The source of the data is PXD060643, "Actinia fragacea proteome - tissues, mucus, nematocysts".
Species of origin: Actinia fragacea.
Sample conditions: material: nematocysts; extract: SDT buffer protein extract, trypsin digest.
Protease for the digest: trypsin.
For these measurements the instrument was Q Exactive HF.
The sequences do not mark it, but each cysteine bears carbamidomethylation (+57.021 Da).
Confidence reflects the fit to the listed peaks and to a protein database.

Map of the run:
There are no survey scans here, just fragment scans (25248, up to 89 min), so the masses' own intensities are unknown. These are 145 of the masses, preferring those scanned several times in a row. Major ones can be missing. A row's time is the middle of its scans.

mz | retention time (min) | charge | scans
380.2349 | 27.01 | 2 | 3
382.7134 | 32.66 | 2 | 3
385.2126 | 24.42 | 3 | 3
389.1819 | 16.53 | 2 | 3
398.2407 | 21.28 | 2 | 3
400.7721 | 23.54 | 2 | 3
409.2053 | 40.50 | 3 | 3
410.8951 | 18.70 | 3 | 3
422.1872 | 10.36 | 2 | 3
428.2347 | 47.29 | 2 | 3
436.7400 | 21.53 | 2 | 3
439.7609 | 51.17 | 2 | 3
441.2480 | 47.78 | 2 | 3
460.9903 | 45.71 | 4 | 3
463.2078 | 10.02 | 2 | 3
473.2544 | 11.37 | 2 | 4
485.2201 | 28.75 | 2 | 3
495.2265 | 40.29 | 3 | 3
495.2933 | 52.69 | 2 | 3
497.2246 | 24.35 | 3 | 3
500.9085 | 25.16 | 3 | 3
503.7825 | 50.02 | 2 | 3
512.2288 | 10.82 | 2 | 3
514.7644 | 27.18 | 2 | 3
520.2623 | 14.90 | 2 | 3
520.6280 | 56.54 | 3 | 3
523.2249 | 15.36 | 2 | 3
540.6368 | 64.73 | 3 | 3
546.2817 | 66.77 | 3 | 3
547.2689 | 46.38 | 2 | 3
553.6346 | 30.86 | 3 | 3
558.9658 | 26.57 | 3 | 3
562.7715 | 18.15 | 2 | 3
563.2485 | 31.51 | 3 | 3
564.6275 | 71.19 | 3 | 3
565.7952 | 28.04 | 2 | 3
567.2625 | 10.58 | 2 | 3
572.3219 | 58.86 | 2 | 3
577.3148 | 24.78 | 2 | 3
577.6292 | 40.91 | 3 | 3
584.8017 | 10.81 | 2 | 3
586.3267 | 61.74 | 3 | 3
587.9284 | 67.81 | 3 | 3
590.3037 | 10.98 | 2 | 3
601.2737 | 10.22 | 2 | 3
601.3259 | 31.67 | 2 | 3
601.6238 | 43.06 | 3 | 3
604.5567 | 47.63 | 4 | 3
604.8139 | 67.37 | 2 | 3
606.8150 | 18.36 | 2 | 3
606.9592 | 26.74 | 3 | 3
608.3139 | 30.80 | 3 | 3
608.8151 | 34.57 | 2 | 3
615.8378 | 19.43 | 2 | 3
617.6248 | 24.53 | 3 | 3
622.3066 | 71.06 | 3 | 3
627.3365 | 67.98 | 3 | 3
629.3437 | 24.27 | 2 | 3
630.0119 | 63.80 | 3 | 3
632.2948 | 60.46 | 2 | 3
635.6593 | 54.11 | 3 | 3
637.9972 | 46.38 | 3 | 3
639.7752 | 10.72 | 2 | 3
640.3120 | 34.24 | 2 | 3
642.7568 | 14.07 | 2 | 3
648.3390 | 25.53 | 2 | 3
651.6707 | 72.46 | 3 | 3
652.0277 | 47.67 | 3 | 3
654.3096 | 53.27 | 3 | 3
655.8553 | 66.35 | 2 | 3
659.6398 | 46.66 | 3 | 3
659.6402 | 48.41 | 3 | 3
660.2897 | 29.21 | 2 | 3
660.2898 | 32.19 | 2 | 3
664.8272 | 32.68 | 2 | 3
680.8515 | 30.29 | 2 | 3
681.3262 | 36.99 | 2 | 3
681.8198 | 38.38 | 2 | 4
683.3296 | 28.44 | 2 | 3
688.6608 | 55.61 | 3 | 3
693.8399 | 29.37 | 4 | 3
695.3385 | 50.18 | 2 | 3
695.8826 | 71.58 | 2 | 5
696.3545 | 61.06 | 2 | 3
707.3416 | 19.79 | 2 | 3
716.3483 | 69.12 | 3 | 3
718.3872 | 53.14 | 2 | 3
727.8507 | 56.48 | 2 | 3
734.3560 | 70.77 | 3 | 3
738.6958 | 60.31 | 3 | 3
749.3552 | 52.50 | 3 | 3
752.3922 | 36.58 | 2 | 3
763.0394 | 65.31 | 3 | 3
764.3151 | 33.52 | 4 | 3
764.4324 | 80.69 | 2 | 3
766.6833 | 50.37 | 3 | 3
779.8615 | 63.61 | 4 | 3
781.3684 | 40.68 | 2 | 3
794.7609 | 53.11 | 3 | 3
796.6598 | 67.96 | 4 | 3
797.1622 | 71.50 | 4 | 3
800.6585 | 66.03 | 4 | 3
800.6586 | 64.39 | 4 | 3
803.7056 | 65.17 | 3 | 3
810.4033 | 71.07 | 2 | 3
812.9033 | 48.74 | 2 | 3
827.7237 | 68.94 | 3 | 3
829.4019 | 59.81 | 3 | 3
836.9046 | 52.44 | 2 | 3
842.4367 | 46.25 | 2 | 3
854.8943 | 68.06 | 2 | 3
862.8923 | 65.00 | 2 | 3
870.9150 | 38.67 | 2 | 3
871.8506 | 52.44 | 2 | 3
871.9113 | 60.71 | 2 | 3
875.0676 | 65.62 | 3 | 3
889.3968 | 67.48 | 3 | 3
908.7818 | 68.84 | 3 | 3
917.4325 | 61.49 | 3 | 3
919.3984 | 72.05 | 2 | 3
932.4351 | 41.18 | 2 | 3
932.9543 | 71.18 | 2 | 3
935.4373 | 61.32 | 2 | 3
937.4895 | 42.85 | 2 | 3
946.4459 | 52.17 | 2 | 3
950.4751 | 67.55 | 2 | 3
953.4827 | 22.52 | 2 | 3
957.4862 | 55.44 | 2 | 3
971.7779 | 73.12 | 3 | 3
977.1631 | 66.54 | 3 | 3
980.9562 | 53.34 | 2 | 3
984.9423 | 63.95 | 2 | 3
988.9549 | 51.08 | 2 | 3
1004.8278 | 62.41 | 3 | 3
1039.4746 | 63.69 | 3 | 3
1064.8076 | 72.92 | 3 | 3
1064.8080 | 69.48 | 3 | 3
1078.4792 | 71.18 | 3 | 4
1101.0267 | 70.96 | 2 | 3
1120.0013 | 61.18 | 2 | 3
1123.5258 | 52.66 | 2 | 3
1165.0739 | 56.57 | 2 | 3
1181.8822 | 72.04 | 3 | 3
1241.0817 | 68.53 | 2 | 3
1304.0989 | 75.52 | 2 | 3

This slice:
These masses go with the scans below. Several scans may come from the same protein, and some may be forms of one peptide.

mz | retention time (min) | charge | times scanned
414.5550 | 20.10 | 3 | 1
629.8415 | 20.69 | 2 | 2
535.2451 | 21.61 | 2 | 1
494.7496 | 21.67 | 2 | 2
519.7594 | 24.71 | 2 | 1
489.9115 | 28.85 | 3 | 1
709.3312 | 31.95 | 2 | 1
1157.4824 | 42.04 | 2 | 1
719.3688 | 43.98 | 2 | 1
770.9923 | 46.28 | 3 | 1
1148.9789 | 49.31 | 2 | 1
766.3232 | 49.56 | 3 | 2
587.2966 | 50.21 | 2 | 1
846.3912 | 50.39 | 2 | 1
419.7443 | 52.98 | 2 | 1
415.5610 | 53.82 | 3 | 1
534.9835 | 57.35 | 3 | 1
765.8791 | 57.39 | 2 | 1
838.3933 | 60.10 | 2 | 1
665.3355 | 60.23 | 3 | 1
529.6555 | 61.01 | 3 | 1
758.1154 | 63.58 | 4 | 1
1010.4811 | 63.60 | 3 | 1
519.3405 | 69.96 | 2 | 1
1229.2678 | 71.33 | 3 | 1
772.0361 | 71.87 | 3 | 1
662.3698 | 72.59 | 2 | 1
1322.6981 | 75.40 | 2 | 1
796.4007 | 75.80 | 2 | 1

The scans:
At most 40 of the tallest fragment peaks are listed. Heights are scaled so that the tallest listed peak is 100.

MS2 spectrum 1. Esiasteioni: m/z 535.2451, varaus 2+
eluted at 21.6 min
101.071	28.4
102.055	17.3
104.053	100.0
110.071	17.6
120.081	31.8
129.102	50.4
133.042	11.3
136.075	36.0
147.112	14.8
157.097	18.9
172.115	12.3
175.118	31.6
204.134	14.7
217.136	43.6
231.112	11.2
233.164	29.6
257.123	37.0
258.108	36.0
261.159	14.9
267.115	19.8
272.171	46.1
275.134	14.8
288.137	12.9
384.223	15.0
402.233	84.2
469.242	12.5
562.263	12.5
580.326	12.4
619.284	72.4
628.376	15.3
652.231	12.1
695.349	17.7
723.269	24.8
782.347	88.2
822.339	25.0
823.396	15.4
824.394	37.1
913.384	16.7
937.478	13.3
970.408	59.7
Possible peptides:
- VGMYGCPTGK	99%
Matched peaks:
104.053  imm M
782.347  y7
402.233  y4
619.284  y6
970.408  y9
129.102  a2
136.075  imm Y
157.097  b2
913.384  y8
384.223  y4-H2O
147.112  y1
204.134  y2
288.137  b3
562.263  y5
133.042  imm C(cam)

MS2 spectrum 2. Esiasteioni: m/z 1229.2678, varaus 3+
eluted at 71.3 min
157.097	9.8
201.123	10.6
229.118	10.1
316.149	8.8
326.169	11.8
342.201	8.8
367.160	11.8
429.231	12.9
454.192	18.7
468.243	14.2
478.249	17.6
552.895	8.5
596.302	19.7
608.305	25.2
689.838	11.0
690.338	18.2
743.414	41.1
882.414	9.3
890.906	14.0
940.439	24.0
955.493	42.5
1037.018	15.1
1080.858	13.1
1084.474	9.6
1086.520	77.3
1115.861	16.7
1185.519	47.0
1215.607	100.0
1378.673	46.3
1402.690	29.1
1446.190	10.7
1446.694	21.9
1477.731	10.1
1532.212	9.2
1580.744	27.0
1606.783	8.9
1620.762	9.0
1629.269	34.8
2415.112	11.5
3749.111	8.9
Possible peptides:
- LDISPPGDSPPYCLTPELQQVYPYPDGQGRPTK	90%
Matched peaks:
1215.607  y11
1378.673  y12
955.493  y9
743.414  y7
1629.269  y29²⁺
1402.690  y24²⁺
1580.744  y28²⁺
608.305  y11²⁺
1446.694  y25²⁺ M+1
596.302  int PELQQ
454.192  int PPGDS
690.338  y12²⁺ M+1
478.249  y9²⁺
1037.018  y18²⁺
468.243  int PELQ
429.231  b4
367.160  int PPGD
689.838  y12²⁺
1446.190  y25²⁺
201.123  a2
229.118  b2
1477.731  y13
882.414  b9
1532.212  y27²⁺
1620.762  y29-NH3²⁺
342.201  b3
316.149  int DIS

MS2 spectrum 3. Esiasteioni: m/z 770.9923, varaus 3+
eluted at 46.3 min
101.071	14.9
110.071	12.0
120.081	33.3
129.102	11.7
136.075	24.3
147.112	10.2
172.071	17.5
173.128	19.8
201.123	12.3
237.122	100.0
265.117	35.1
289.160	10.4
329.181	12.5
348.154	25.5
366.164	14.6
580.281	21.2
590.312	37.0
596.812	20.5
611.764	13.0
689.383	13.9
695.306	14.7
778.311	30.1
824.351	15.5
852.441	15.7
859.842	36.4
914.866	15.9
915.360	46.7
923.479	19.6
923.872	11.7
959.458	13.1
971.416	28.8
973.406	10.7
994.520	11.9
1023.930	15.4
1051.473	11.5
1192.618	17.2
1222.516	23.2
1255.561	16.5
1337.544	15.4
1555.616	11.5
Possible peptides:
- TYTVQYSMDGGHFEDYQGGR	99%
Matched peaks:
237.122  a2
915.360  y16-NH3²⁺
859.842  y15²⁺
265.117  b2
120.081  imm F
778.311  y14²⁺
971.416  y8
348.154  y6²⁺
136.075  imm Y
1222.516  y11
580.281  y5
173.128  int TV-CO
914.866  y16-H2O²⁺
824.351  y7
1023.930  y18²⁺
1337.544  y12
101.071  imm Q
695.306  y6
366.164  b3
611.764  y11²⁺
329.181  int TVQ
201.123  int TV
110.071  imm H
923.872  y16²⁺
1555.616  y14
973.406  y17²⁺
289.160  y3

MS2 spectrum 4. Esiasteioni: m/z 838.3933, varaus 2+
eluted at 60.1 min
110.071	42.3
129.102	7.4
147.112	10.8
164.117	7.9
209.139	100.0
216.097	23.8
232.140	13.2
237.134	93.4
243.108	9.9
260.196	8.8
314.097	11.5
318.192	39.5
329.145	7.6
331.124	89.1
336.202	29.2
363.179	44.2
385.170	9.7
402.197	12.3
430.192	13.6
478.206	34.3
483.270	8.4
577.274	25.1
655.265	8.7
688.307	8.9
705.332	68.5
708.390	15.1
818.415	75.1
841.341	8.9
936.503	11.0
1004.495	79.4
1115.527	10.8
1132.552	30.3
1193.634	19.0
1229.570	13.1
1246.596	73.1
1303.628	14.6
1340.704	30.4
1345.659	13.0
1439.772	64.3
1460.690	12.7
Possible peptides:
- TNDVNQWIQVDMGR	99%
Matched peaks:
331.124  b3
1004.495  y8
818.415  y7
1246.596  y10
705.332  y6
363.179  y3
478.206  y4
1132.552  y9
577.274  y5
216.097  b2
430.192  b4
232.140  y2
1229.570  y10-NH3
1345.659  y11
1460.690  y12
402.197  a4
314.097  b3-NH3
1115.527  y9-NH3
243.108  int NQ
688.307  y6-NH3
841.341  b7-NH3
655.265  b6-NH3
329.145  int NDV

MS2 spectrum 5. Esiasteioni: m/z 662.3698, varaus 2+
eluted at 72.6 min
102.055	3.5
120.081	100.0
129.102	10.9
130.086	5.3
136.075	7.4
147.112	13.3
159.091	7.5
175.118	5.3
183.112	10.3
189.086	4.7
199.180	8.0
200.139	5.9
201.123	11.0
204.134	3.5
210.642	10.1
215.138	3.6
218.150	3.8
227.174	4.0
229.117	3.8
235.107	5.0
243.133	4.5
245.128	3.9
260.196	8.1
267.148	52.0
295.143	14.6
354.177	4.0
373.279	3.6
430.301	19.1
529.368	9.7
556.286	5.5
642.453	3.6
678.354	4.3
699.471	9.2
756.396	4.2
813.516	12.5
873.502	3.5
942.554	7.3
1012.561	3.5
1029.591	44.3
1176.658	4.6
Possible peptides:
- FFSENGLVGLLK	99%
Matched peaks:
120.081  imm F
267.148  a2
1029.591  y10
430.301  y4
295.143  b2
147.112  y1
813.516  y8
129.102  y1-H2O
529.368  y5
699.471  y7
260.196  y2
199.180  int LL-CO
942.554  y9
130.086  y1-NH3
235.107  int FS
1176.658  y11
227.174  int LL
354.177  a3
642.453  y6
373.279  y3
1012.561  y10-NH3
102.055  imm E

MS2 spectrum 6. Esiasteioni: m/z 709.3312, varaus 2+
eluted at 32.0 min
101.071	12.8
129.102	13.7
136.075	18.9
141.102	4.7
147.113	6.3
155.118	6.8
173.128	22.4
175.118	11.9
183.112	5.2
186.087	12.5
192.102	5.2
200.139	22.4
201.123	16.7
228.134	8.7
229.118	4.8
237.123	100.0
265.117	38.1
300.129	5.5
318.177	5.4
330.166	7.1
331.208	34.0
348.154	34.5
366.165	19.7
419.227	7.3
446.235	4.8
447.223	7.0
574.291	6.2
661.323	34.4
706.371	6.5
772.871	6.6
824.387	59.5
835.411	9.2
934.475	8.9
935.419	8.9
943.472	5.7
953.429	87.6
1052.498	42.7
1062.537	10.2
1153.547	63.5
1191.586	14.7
Possible peptides:
- TYTVEYSQDGVR	99%
Matched peaks:
237.123  a2
953.429  y8
1153.547  y10
824.387  y7
1052.498  y9
265.117  b2
348.154  b3-H2O
661.323  y6
331.208  y3
173.128  int TV-CO
366.165  b3
136.075  imm Y
201.123  int TV
101.071  imm Q
175.118  y1
935.419  y8-H2O
330.166  int TVE
447.223  b4-H2O
574.291  y5
183.112  int TV-H2O
446.235  y4
229.118  int VE

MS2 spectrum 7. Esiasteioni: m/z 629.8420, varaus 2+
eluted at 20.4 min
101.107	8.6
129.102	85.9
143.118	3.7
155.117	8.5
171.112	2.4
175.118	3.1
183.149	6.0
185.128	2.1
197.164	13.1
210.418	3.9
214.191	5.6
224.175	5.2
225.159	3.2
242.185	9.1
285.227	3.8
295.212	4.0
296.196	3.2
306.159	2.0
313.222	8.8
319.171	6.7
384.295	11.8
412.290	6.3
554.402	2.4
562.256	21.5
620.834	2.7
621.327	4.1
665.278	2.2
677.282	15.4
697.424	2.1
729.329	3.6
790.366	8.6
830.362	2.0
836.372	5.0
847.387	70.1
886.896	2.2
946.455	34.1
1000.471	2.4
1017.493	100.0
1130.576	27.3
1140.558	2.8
Possible peptides:
- KIAVGIDNESGR	99%
Matched peaks:
1017.493  y10
847.387  y8
946.455  y9
1130.576  y11
562.256  y5
677.282  y6
384.295  a4
242.185  b2
313.222  b3
101.107  a1
790.366  y7
319.171  y3
412.290  b4
214.191  a2
224.175  b2-H2O
621.327  prec-NH3²⁺
295.212  b3-H2O
285.227  a3
143.118  int AV-CO
296.196  b3-NH3
225.159  b2-NH3
175.118  y1
620.834  prec-H2O²⁺
171.112  int AV
1000.471  y10-NH3
697.424  b7
185.128  int IA
830.362  y8-NH3

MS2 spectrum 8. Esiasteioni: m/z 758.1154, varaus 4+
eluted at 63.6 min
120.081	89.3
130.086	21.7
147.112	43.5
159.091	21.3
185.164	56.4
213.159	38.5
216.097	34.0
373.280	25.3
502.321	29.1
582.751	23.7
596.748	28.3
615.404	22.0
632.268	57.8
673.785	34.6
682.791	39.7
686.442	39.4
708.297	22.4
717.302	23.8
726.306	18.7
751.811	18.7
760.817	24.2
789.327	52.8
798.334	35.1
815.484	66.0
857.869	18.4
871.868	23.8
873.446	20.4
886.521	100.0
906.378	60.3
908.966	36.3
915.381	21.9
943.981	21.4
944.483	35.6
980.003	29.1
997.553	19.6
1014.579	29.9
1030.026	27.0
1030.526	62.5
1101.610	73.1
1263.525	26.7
Possible peptides:
- AAIHGHDGSCWATSSGFSVSQAEALELIK	99%
Matched peaks:
886.521  y8
120.081  imm F
1101.610  y10
815.484  y7
906.378  b18-H2O²⁺
632.268  b12²⁺
789.327  b16-H2O²⁺
147.112  y1
682.791  b13²⁺
686.442  y6
798.334  b16²⁺
673.785  b13-H2O²⁺
216.097  int SQ
1014.579  y9
502.321  y4
596.748  b11²⁺
1263.525  b12
373.280  y3
760.817  b15-H2O²⁺
871.868  b17²⁺
717.302  b14-H2O²⁺
615.404  y5
915.381  b18²⁺
130.086  y1-NH3
159.091  imm W
997.553  y9-NH3
726.306  b14²⁺

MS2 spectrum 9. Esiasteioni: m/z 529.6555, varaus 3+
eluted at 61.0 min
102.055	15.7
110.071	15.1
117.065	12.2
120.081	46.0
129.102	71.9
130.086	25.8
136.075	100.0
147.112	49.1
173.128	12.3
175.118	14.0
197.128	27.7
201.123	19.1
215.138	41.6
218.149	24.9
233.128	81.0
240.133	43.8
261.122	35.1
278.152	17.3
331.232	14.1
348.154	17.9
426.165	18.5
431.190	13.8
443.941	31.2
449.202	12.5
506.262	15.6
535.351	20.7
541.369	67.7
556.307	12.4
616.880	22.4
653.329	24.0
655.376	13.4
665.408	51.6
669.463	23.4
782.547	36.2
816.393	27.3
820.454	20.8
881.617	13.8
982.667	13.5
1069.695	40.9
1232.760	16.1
Possible peptides:
- GSLPYSTVLKPLLAK	99%
Matched peaks:
136.075  imm Y
233.128  int PY-CO
129.102  y1-H2O
541.369  y5
665.408  y12²⁺
147.112  y1
240.133  b3-H2O
1069.695  y10
782.547  y7
261.122  int PY
443.941  y12³⁺
130.086  y1-NH3
218.149  y2
669.463  y6
616.880  y11²⁺
535.351  y10²⁺
201.123  y2-NH3
348.154  int PYS
1232.760  y11
331.232  y3
881.617  y8
982.667  y9
449.202  int PYST
117.065  a2

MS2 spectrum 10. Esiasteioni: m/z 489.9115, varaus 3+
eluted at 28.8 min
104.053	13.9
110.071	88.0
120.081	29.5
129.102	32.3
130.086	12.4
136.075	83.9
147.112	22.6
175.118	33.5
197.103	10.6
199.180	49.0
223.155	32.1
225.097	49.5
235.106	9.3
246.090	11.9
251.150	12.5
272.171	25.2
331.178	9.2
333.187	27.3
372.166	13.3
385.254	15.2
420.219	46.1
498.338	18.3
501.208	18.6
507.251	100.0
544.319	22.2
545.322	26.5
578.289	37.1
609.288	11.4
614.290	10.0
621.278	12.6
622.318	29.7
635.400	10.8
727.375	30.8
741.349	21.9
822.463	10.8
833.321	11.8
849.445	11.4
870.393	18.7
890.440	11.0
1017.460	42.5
Possible peptides:
- LISHFEYASSGTR	99%
Matched peaks:
507.251  y5
110.071  imm H
136.075  imm Y
225.097  int SH
199.180  a2
420.219  y4
1017.460  y9
578.289  y6
175.118  y1
727.375  b6
120.081  imm F
333.187  y3
741.349  y7
870.393  y8
501.208  int SHFE
372.166  int SHF
621.278  y11²⁺
890.440  b7
197.103  int SH-CO
235.106  int YA

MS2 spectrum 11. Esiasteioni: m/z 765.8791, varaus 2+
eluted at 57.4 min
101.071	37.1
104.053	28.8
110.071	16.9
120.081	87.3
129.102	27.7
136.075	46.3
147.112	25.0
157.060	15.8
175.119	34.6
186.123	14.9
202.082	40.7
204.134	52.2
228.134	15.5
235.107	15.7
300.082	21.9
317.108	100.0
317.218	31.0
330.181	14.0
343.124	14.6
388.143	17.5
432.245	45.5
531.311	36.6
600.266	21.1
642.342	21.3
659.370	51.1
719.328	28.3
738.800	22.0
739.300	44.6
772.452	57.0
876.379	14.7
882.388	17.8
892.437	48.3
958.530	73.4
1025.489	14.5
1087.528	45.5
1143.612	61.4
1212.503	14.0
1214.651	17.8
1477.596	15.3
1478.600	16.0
Possible peptides:
- SNDAGQWIQVDLGK	99%
Matched peaks:
317.108  b3
958.530  y8
1143.612  y10
772.452  y7
204.134  y2
659.370  y6
432.245  y4
202.082  b2
101.071  imm Q
531.311  y5
317.218  y3
129.102  y1-H2O
147.112  y1
300.082  b3-NH3
642.342  y6-NH3
1214.651  y11
388.143  b4
228.134  int QV
186.123  y2-H2O

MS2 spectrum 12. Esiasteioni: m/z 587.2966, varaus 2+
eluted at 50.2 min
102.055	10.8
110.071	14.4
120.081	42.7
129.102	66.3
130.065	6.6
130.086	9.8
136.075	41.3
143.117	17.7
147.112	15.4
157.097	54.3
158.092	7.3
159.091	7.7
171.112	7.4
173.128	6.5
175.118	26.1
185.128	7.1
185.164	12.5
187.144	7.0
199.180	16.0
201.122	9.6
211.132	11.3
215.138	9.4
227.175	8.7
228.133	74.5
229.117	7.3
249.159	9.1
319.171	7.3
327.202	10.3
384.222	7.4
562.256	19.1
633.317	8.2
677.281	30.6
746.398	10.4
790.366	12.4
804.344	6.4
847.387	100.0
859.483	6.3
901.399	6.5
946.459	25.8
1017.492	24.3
Compared with scan 7, this peptide measures about 85.09 Da lighter. The peaks in common include scan 7's y1, y3, y5, y6, y7, y8, y9 and y10. Shifted by that mass: that scan's b2 to 157.097 (b1 here), b3 to 228.133 (b2 here), b4 to 327.202 (b3 here).
Possible peptides:
- [Carbamyl]-IAVGIDNESGR	90%
Matched peaks:
847.387  y8
228.133  b2
129.102  a1
157.097  b1
677.281  y6
175.118  y1
946.459  y9
1017.492  y10
562.256  y5
143.117  int AV-CO
790.366  y7
102.055  imm E
327.202  b3
201.122  int ID-CO
171.112  int AV
384.222  b4
229.117  int ID
319.171  y3
158.092  y1-NH3

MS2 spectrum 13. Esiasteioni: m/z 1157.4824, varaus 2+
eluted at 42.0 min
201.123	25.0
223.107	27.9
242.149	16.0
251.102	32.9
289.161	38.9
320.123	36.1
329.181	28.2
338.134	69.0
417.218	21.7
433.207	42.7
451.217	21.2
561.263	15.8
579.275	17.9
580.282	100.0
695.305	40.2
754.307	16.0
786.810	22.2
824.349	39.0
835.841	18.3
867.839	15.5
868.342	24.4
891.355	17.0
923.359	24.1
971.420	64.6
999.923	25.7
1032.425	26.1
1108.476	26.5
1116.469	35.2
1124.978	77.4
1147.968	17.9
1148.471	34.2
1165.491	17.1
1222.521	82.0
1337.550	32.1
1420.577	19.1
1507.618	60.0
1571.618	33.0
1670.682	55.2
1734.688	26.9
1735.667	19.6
Possible peptides:
- TYTVQ[Deamidated]YSMDGGHFEDYQGGR selected as M+2	70%
- TYTVQYSMDGGHFEDYQGGR selected as M+3	20%
The extra dalton could be deamidation or an isotope peak.
Matched peaks, assuming the first:
580.282  y5
1222.521  y11
971.420  y8
695.305  y6
824.349  y7
289.161  y3
1148.471  y10-NH3
1337.550  y12
1108.476  y9
417.218  y4
1147.968  prec-NH3²⁺
1165.491  y10

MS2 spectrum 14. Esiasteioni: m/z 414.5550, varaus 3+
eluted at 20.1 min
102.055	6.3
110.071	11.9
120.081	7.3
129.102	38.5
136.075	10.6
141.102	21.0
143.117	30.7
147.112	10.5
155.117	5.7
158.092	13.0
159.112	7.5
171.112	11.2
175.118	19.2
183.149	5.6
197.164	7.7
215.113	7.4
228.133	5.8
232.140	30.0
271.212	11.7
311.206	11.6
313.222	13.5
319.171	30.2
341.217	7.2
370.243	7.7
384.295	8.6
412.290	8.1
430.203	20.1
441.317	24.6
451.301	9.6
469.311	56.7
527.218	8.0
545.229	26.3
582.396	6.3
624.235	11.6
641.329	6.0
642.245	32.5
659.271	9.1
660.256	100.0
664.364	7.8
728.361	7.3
Against scan 7, the neutral mass is about 17.03 Da lighter. Shared peaks include that scan's b3, b4, y1 and y3. Moved by the same mass: that scan's y5 to 545.229, y6 to 660.256.
Possible peptides:
- KIAVGIDN[Ammonia-loss]ESGR	75%
- none of these	25%
Matched peaks:
660.256  y6
469.311  b5
642.245  y6-H2O
143.117  int AV-CO
319.171  y3
232.140  y2
545.229  y5
441.317  a5
430.203  y4-H2O
175.118  y1
313.222  b3
158.092  y1-NH3
171.112  int AV
451.301  b5-H2O
384.295  a4
412.290  b4
527.218  y5-H2O
215.113  y2-NH3
341.217  int IAVG
102.055  imm E
582.396  b6
228.133  int AVG

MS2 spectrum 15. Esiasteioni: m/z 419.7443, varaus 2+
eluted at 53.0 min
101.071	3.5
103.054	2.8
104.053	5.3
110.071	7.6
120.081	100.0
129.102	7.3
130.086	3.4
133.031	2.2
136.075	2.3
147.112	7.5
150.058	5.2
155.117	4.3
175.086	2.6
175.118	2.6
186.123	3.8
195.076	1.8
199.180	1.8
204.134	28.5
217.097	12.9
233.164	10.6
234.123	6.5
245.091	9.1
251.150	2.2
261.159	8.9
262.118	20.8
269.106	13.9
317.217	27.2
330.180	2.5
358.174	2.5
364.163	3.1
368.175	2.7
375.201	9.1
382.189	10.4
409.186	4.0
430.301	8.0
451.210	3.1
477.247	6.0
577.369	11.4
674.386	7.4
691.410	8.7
Possible peptides:
- FNFIIGK	98%
Matched peaks:
120.081  imm F
204.134  y2
317.217  y3
262.118  b2
577.369  y5
233.164  int FI-CO
245.091  b2-NH3
375.201  int NFI
261.159  int FI
691.410  y6
430.301  y4
147.112  y1
674.386  y6-NH3
129.102  y1-H2O
234.123  a2
409.186  b3
186.123  y2-H2O
130.086  y1-NH3

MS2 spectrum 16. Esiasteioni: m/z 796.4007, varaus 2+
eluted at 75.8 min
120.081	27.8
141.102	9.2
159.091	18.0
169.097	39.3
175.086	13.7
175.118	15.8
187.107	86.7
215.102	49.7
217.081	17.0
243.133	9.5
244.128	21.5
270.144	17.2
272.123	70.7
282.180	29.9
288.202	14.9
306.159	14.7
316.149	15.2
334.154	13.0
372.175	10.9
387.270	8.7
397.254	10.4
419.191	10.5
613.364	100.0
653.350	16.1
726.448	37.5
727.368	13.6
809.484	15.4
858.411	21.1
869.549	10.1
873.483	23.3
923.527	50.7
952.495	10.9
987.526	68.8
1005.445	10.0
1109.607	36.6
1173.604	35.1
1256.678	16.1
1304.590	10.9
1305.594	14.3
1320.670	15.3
Possible peptides:
- DGVFWNM[Oxidation]LPEVLR	98%
Matched peaks:
613.364  y5
272.123  b3
987.526  y8
923.527  y8-CH4SO
726.448  y6
1109.607  y9-CH4SO
1173.604  y9
120.081  imm F
873.483  y7
244.128  a3
159.091  imm W
1256.678  y10-CH4SO
175.118  y1
809.484  y7-CH4SO
1320.670  y10
288.202  y2
306.159  int FW-CO
1305.594  b11 M+1
334.154  int FW
1304.590  b11
419.191  b4
387.270  y3

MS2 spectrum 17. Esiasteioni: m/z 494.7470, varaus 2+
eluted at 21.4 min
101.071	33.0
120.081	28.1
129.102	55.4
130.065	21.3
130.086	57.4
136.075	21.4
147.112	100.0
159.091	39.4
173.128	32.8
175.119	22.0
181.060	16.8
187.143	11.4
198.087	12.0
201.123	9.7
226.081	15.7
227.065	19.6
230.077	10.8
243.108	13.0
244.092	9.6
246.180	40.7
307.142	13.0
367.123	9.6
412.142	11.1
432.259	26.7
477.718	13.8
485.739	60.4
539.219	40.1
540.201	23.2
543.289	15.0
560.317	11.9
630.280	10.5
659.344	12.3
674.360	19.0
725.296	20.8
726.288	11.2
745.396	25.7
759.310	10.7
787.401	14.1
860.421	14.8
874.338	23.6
Possible peptides:
- QDANQWVK	99%
Matched peaks:
147.112  y1
485.739  prec-H2O²⁺
130.086  y1-NH3
129.102  y1-H2O
246.180  y2
539.219  b5-H2O
159.091  imm W
101.071  a1
432.259  y3
745.396  y6
540.201  b5-NH3
725.296  b6-H2O
227.065  b2-NH3
674.360  y5
226.081  b2-H2O
543.289  y4-NH3
860.421  y7
243.108  int NQ
560.317  y4
726.288  b6-NH3
412.142  b4-NH3
244.092  b2

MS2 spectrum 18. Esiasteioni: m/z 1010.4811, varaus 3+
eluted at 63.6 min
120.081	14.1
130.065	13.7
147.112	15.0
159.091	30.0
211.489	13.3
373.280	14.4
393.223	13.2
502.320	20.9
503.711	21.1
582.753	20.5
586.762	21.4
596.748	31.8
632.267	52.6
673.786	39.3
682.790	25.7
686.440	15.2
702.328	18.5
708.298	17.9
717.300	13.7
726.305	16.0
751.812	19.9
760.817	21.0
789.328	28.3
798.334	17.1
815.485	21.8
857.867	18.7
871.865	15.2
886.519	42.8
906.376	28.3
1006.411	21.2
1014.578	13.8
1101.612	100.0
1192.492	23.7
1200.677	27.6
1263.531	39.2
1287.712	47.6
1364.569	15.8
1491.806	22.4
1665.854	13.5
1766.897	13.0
The same neutral mass as scan 8, in a different charge state and at about the same time. The peaks in common include scan 8's y1, y3, y4, y6, y7, y8, y9 and y10.
Possible peptides:
- AAIHGHDGSCWATSSGFSVSQAEALELIK	99%
Matched peaks:
1101.612  y10
632.267  b12²⁺
1287.712  y12
886.519  y8
673.786  b13-H2O²⁺
1263.531  b12
596.748  b11²⁺
159.091  imm W
789.328  b16-H2O²⁺
906.376  b18-H2O²⁺
1200.677  y11
682.790  b13²⁺
1192.492  b11
1491.806  y14
815.485  y7
1006.411  b10
503.711  b10²⁺
760.817  b15-H2O²⁺
502.320  y4
702.328  b7
798.334  b16²⁺
726.305  b14²⁺
1364.569  b13
686.440  y6
871.865  b17²⁺
147.112  y1
373.280  y3
120.081  imm F
1014.578  y9
717.300  b14-H2O²⁺
1665.854  y16
393.223  b4
1766.897  y17

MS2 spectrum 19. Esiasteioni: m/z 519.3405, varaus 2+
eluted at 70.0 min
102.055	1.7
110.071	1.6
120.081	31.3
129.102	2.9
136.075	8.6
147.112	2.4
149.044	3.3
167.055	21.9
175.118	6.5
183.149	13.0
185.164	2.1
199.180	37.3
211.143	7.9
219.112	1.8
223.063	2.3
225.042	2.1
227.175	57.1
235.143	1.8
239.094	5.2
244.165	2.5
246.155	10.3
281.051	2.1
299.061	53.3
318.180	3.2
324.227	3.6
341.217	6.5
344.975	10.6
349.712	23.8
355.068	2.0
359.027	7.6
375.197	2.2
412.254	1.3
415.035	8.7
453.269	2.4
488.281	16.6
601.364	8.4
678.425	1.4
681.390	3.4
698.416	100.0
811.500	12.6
Possible peptides:
- LLIPILEAR	99%
Matched peaks:
698.416  y6
227.175  b2
199.180  a2
349.712  y6²⁺
488.281  y4
183.149  int IP-CO
811.500  y7
246.155  y2
601.364  y5
211.143  int IP
175.118  y1
324.227  int LIP
681.390  y6-NH3
453.269  int PILE
375.197  y3
102.055  imm E

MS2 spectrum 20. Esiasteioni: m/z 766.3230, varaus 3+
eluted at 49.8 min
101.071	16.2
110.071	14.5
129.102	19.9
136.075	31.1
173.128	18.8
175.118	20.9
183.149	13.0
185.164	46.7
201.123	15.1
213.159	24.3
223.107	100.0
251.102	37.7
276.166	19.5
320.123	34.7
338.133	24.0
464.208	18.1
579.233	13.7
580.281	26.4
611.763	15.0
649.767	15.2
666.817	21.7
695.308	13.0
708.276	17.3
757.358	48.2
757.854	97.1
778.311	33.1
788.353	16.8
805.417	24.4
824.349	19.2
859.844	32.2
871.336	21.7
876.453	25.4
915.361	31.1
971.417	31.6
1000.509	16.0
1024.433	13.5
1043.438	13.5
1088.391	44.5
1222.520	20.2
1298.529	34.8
Possible peptides:
- TYAVQYSM[Oxidation]DGGHFEDYQGGR	90%
Matched peaks:
971.417  y8
136.075  imm Y
580.281  y5
175.118  y1
1222.520  y11
824.349  y7
101.071  imm Q
611.763  y11²⁺
110.071  imm H
695.308  y6

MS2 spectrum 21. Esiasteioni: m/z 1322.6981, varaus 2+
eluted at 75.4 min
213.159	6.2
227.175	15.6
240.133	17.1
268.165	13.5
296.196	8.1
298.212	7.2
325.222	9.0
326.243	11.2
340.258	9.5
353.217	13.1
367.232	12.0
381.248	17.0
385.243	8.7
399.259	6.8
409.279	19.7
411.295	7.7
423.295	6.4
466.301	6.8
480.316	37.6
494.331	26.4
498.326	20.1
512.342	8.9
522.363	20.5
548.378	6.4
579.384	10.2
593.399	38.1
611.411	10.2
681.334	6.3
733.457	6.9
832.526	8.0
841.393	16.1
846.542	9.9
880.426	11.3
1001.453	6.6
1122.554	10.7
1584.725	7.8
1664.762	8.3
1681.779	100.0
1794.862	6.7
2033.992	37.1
Possible peptides:
- LLLATVPAAIPPSYDLEAQGQYWK	90%
Matched peaks:
1681.779  y14
593.399  b6-H2O
2033.992  y18
494.331  b5-H2O
240.133  int PAA
841.393  y14²⁺
227.175  b2
268.165  int VPA
353.217  int PAAI
880.426  y7
1122.554  y9
611.411  b6
340.258  b3
512.342  b5
385.243  int LATV
1664.762  y14-NH3
832.526  b9-H2O
1584.725  y13
411.295  b4
298.212  int LLA
399.259  int LLAT
1794.862  y15
681.334  y5

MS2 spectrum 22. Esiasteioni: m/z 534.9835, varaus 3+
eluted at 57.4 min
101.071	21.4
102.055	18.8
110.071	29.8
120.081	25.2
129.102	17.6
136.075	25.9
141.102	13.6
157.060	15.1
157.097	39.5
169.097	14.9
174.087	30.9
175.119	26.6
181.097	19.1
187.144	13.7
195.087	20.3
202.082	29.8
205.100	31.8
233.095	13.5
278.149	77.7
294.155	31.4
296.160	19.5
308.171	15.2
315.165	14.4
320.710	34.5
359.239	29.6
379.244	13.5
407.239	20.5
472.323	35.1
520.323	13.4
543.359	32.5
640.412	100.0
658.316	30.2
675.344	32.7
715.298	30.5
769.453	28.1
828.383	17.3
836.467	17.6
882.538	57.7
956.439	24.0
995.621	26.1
Possible peptides:
- NSIVGHILEPAIIAR	99%
Matched peaks:
640.412  y6
882.538  y8
157.097  int VG
472.323  y4
320.710  y6²⁺
543.359  y5
294.155  int VGH
174.087  a2
110.071  imm H
202.082  b2
359.239  y3
769.453  y7
175.119  y1
995.621  y9
407.239  int IVGH
195.087  int GH
102.055  imm E
129.102  int VG-CO
308.171  int GHI
169.097  int PA
315.165  b3
141.102  int PA-CO

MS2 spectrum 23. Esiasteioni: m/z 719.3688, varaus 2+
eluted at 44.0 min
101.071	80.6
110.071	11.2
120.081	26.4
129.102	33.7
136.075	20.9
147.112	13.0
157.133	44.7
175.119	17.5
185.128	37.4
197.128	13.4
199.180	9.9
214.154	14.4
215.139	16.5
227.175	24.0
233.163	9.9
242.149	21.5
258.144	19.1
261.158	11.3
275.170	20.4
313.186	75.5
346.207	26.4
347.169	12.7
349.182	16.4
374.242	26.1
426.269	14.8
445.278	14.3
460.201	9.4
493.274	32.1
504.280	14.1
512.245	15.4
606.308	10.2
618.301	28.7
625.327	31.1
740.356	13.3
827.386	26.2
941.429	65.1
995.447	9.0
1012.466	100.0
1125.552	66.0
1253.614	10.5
Possible peptides:
- ALQLANSDLYSSR	99%
Matched peaks:
1012.466  y9
101.071  imm Q
313.186  b3
1125.552  y10
941.429  y8
157.133  a2
185.128  b2
625.327  y5
618.301  y11-H2O²⁺
827.386  y7
242.149  int LQ
136.075  imm Y
175.119  y1
349.182  y3
512.245  y4
426.269  b4
214.154  int LQ-CO
740.356  y6
1253.614  y11
995.447  y9-NH3

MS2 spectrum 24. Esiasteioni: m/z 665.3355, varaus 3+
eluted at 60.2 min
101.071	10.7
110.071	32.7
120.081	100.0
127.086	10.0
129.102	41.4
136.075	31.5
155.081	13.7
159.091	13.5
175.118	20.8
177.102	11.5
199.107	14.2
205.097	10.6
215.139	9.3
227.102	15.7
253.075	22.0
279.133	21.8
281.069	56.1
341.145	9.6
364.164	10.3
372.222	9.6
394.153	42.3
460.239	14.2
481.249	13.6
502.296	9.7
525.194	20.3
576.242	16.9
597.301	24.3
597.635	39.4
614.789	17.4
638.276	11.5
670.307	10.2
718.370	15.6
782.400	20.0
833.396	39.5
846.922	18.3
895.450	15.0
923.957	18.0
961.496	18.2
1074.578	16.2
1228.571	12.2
Possible peptides:
- FGPENFEVIKDSEIVDR	99%
Matched peaks:
120.081  imm F
833.396  y7
597.635  y15³⁺ M+1
597.301  y15³⁺
175.118  y1
782.400  y13²⁺
846.922  y14²⁺
961.496  y8
923.957  y16²⁺
1074.578  y9
718.370  y6
895.450  y15²⁺
481.249  y8²⁺
177.102  a2
205.097  b2
502.296  y4
341.145  int PEN

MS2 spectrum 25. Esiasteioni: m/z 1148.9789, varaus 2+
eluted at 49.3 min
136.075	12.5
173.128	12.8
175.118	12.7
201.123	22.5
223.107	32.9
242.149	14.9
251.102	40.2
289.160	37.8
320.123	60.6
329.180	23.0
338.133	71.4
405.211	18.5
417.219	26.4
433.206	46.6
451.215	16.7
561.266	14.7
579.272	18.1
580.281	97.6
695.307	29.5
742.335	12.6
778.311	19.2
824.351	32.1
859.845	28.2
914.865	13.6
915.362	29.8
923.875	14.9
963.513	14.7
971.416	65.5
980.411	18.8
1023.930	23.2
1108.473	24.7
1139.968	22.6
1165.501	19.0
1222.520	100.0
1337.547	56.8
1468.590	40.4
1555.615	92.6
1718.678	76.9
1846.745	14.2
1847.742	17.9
The same neutral mass as scan 20, at another charge. The peaks in common include scan 20's y1, y5, y6, y7, y8 and y11.
Possible peptides:
- TYAVQYSM[Oxidation]DGGHFEDYQGGR	99%
Matched peaks:
1222.520  y11
580.281  y5
971.416  y8
1337.547  y12
289.160  y3
824.351  y7
695.307  y6
417.219  y4
1108.473  y9
1139.968  prec-H2O²⁺
1165.501  y10
175.118  y1
136.075  imm Y

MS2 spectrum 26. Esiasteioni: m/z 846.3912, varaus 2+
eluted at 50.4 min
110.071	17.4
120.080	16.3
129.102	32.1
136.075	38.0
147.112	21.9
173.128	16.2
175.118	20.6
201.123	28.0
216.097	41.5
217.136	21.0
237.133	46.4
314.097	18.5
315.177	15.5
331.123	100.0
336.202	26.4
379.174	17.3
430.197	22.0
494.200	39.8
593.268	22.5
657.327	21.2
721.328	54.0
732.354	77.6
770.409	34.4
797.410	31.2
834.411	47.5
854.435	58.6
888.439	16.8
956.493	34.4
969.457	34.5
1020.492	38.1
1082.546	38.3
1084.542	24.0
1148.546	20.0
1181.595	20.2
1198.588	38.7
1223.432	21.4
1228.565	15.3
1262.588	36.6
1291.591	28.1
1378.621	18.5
Compared with scan 4, this peptide measures about 16.00 Da heavier. Recurring here: scan 4's b2, b3 and b4. Shifted by that mass: scan 4's y3 to 379.174, y4 to 494.200, y5 to 593.268, y6 to 721.328, y7 to 834.411.
Possible peptides:
- TNDVNQWIQVDM[Oxidation]GR	99%
Matched peaks:
331.123  b3
721.328  y6
834.411  y7
216.097  b2
494.200  y4
1198.588  b10
1020.492  y8
1262.588  y10
770.409  y7-CH4SO
956.493  y8-CH4SO
1084.542  y9-CH4SO
593.268  y5
430.197  b4
657.327  y6-CH4SO
175.118  y1
1148.546  y9
314.097  b3-NH3
379.174  y3
315.177  y3-CH4SO

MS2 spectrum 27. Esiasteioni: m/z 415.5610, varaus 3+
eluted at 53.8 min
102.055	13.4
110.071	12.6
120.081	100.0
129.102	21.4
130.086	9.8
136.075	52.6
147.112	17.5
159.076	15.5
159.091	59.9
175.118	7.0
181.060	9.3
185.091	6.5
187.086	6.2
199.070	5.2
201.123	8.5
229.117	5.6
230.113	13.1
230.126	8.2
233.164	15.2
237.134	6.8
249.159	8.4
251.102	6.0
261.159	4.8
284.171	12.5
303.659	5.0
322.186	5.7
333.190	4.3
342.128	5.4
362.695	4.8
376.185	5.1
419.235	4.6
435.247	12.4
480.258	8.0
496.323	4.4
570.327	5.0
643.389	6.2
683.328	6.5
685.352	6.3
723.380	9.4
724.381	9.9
Possible peptides:
- FIDPEFLVHK	99%
Matched peaks:
120.081  imm F
129.102  y1-H2O
147.112  y1
233.164  a2
102.055  imm E
110.071  imm H
284.171  y2
435.247  y7²⁺
130.086  y1-NH3
723.380  int PEFLVH
643.389  y5
342.128  int DPE
376.185  b3
261.159  b2
496.323  y4

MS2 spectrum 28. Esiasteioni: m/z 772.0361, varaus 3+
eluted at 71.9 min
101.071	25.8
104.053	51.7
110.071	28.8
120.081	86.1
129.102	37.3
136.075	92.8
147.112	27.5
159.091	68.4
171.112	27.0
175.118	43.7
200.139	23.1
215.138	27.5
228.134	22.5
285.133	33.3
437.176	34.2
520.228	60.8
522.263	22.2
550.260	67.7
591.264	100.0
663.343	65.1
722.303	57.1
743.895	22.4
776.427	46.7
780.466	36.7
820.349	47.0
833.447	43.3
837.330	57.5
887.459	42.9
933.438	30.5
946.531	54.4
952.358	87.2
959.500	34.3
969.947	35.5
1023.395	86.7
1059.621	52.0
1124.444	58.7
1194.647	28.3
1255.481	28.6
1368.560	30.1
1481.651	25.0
Possible peptides:
- LGIPDSHIILMTADDMACNAR	99%
Matched peaks:
591.264  y5
952.358  y8
1023.395  y9
550.260  int PDSHI
663.343  int PDSHII
520.228  y4
1124.444  y10
837.330  y7
722.303  y6
946.531  b9
1059.621  b10
104.053  imm M
175.118  y1
833.447  b8
437.176  int PDSH
1368.560  y12
110.071  imm H
1255.481  y11
171.112  b2
1481.651  y13

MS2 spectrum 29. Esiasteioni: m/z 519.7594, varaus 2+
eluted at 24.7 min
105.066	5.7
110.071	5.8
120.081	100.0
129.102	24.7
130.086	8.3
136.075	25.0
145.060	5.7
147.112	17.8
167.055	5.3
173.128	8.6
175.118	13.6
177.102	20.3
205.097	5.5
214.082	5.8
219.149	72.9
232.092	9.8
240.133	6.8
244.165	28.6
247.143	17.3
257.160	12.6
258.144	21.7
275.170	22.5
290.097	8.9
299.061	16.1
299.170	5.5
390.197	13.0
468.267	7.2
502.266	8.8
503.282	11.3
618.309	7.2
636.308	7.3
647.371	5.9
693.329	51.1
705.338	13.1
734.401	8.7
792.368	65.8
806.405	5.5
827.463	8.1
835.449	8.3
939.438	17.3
Possible peptides:
- SGSIGAENFR selected as M+1	90%
Matched peaks:
120.081  imm F
693.329  y6
258.144  int GSI
175.118  y1
232.092  b3
636.308  y5
240.133  int GSI-H2O
214.082  b3-H2O
145.060  b2
806.405  y7

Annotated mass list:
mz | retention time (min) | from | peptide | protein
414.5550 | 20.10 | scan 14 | KIAVGIDN[Ammonia-loss]ESGR (uncertain) | DELTA-actitoxin-Afr1e (A0A515MEM9), if the peptide is right
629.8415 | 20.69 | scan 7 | KIAVGIDNESGR | DELTA-actitoxin-Afr1e (A0A515MEM9)
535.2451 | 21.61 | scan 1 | VGMYGCPTGK | Uncharacterized protein LOC116298543 (A0A6P8ICS9)
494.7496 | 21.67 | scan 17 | QDANQWVK | Uncharacterized protein LOC116298543 (A0A6P8ICS9)
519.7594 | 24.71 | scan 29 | SGSIGAENFR selected as M+1 | Uncharacterized protein LOC116298543 (A0A6P8ICS9)
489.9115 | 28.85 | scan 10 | LISHFEYASSGTR | Uncharacterized protein LOC116298543 (A0A6P8ICS9)
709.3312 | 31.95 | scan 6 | TYTVEYSQDGVR | Uncharacterized protein LOC116298543 (A0A6P8ICS9)
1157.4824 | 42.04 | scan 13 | TYTVQ[Deamidated]YSMDGGHFEDYQGGR selected as M+2 (uncertain) | Uncharacterized protein LOC116298543 (A0A6P8ICS9)
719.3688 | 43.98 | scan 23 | ALQLANSDLYSSR | Uncharacterized protein LOC116298543 (A0A6P8ICS9)
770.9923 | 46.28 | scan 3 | TYTVQYSMDGGHFEDYQGGR | Uncharacterized protein LOC116298543 (A0A6P8ICS9)
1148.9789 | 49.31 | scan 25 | TYAVQYSM[Oxidation]DGGHFEDYQGGR | Uncharacterized protein LOC116298543 (A0A6P8ICS9)
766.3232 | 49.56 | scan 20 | TYAVQYSM[Oxidation]DGGHFEDYQGGR | Uncharacterized protein LOC116298543 (A0A6P8ICS9)
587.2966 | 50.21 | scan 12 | [Carbamyl]-IAVGIDNESGR | DELTA-actitoxin-Afr1e (A0A515MEM9)
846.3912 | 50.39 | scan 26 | TNDVNQWIQVDM[Oxidation]GR | Uncharacterized protein LOC116298543 (A0A6P8ICS9)
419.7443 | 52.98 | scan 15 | FNFIIGK | Aminoacyl tRNA synthase complex-interacting multifunctional protein 1-like (A0A6P8HMZ3)
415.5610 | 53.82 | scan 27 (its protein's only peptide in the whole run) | FIDPEFLVHK | Glutamate carboxypeptidase 2 (A0A6P8IDT3) (rests on one peptide)
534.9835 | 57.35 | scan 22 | NSIVGHILEPAIIAR | Uncharacterized protein LOC116298543 (A0A6P8ICS9)
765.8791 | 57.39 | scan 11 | SNDAGQWIQVDLGK | Uncharacterized protein LOC116298543 (A0A6P8ICS9)
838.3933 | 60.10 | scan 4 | TNDVNQWIQVDMGR | Uncharacterized protein LOC116298543 (A0A6P8ICS9)
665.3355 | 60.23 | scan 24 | FGPENFEVIKDSEIVDR | Dedicator of cytokinesis protein 7-like (A0A6P8IJN2)
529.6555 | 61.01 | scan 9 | GSLPYSTVLKPLLAK | Uncharacterized protein LOC116298543 (A0A6P8ICS9)
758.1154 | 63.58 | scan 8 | AAIHGHDGSCWATSSGFSVSQAEALELIK | Profilin (A0A6P8IC35)
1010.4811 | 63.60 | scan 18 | AAIHGHDGSCWATSSGFSVSQAEALELIK | Profilin (A0A6P8IC35)
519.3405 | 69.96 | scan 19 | LLIPILEAR | Dedicator of cytokinesis protein 7-like (A0A6P8IJN2)
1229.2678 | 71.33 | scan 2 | LDISPPGDSPPYCLTPELQQVYPYPDGQGRPTK | Dedicator of cytokinesis protein 7-like (A0A6P8IJN2)
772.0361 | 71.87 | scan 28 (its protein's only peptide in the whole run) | LGIPDSHIILMTADDMACNAR | GPI-anchor transamidase-like (A0A6P8H6R2) (rests on one peptide)
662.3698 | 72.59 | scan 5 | FFSENGLVGLLK | Dedicator of cytokinesis protein 7-like (A0A6P8IJN2)
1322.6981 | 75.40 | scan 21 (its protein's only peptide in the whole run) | LLLATVPAAIPPSYDLEAQGQYWK | Uncharacterized protein LOC116304268 (A0A6P8IUI2) (rests on one peptide)
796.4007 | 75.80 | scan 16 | DGVFWNM[Oxidation]LPEVLR | Uncharacterized protein LOC116298543 (A0A6P8ICS9)

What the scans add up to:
- Scans 1, 3, 4, 6, 9, 10, 11, 13, 16, 17, 20, 22, 23, 25, 26 and 29: 13 peptides of Uncharacterized protein LOC116298543 (LOC116298543, A0A6P8ICS9, Actinia tenebrosa). These scans cover residues 1356-1369, 1532-1539, 1667-1680, 1701-1720, 1868-1880, 2016-2035, 2044-2058, 2170-2181, 2232-2241, 2261-2270, 2279-2291, 2337-2349 and 2371-2385 of its 2433 residues.
- Scans 2, 5, 19 and 24: 4 peptides of Dedicator of cytokinesis protein 7-like (LOC116301701, A0A6P8IJN2, Actinia tenebrosa). These scans cover residues 545-577, 1733-1744, 1765-1773 and 1848-1864 of its 2114 residues.
- Scans 7 and 12: 2 peptides of DELTA-actitoxin-Afr1e (A0A515MEM9, Actinia fragacea). These scans cover residues 32-43 of its 179 residues. Scan 14 may belong here too.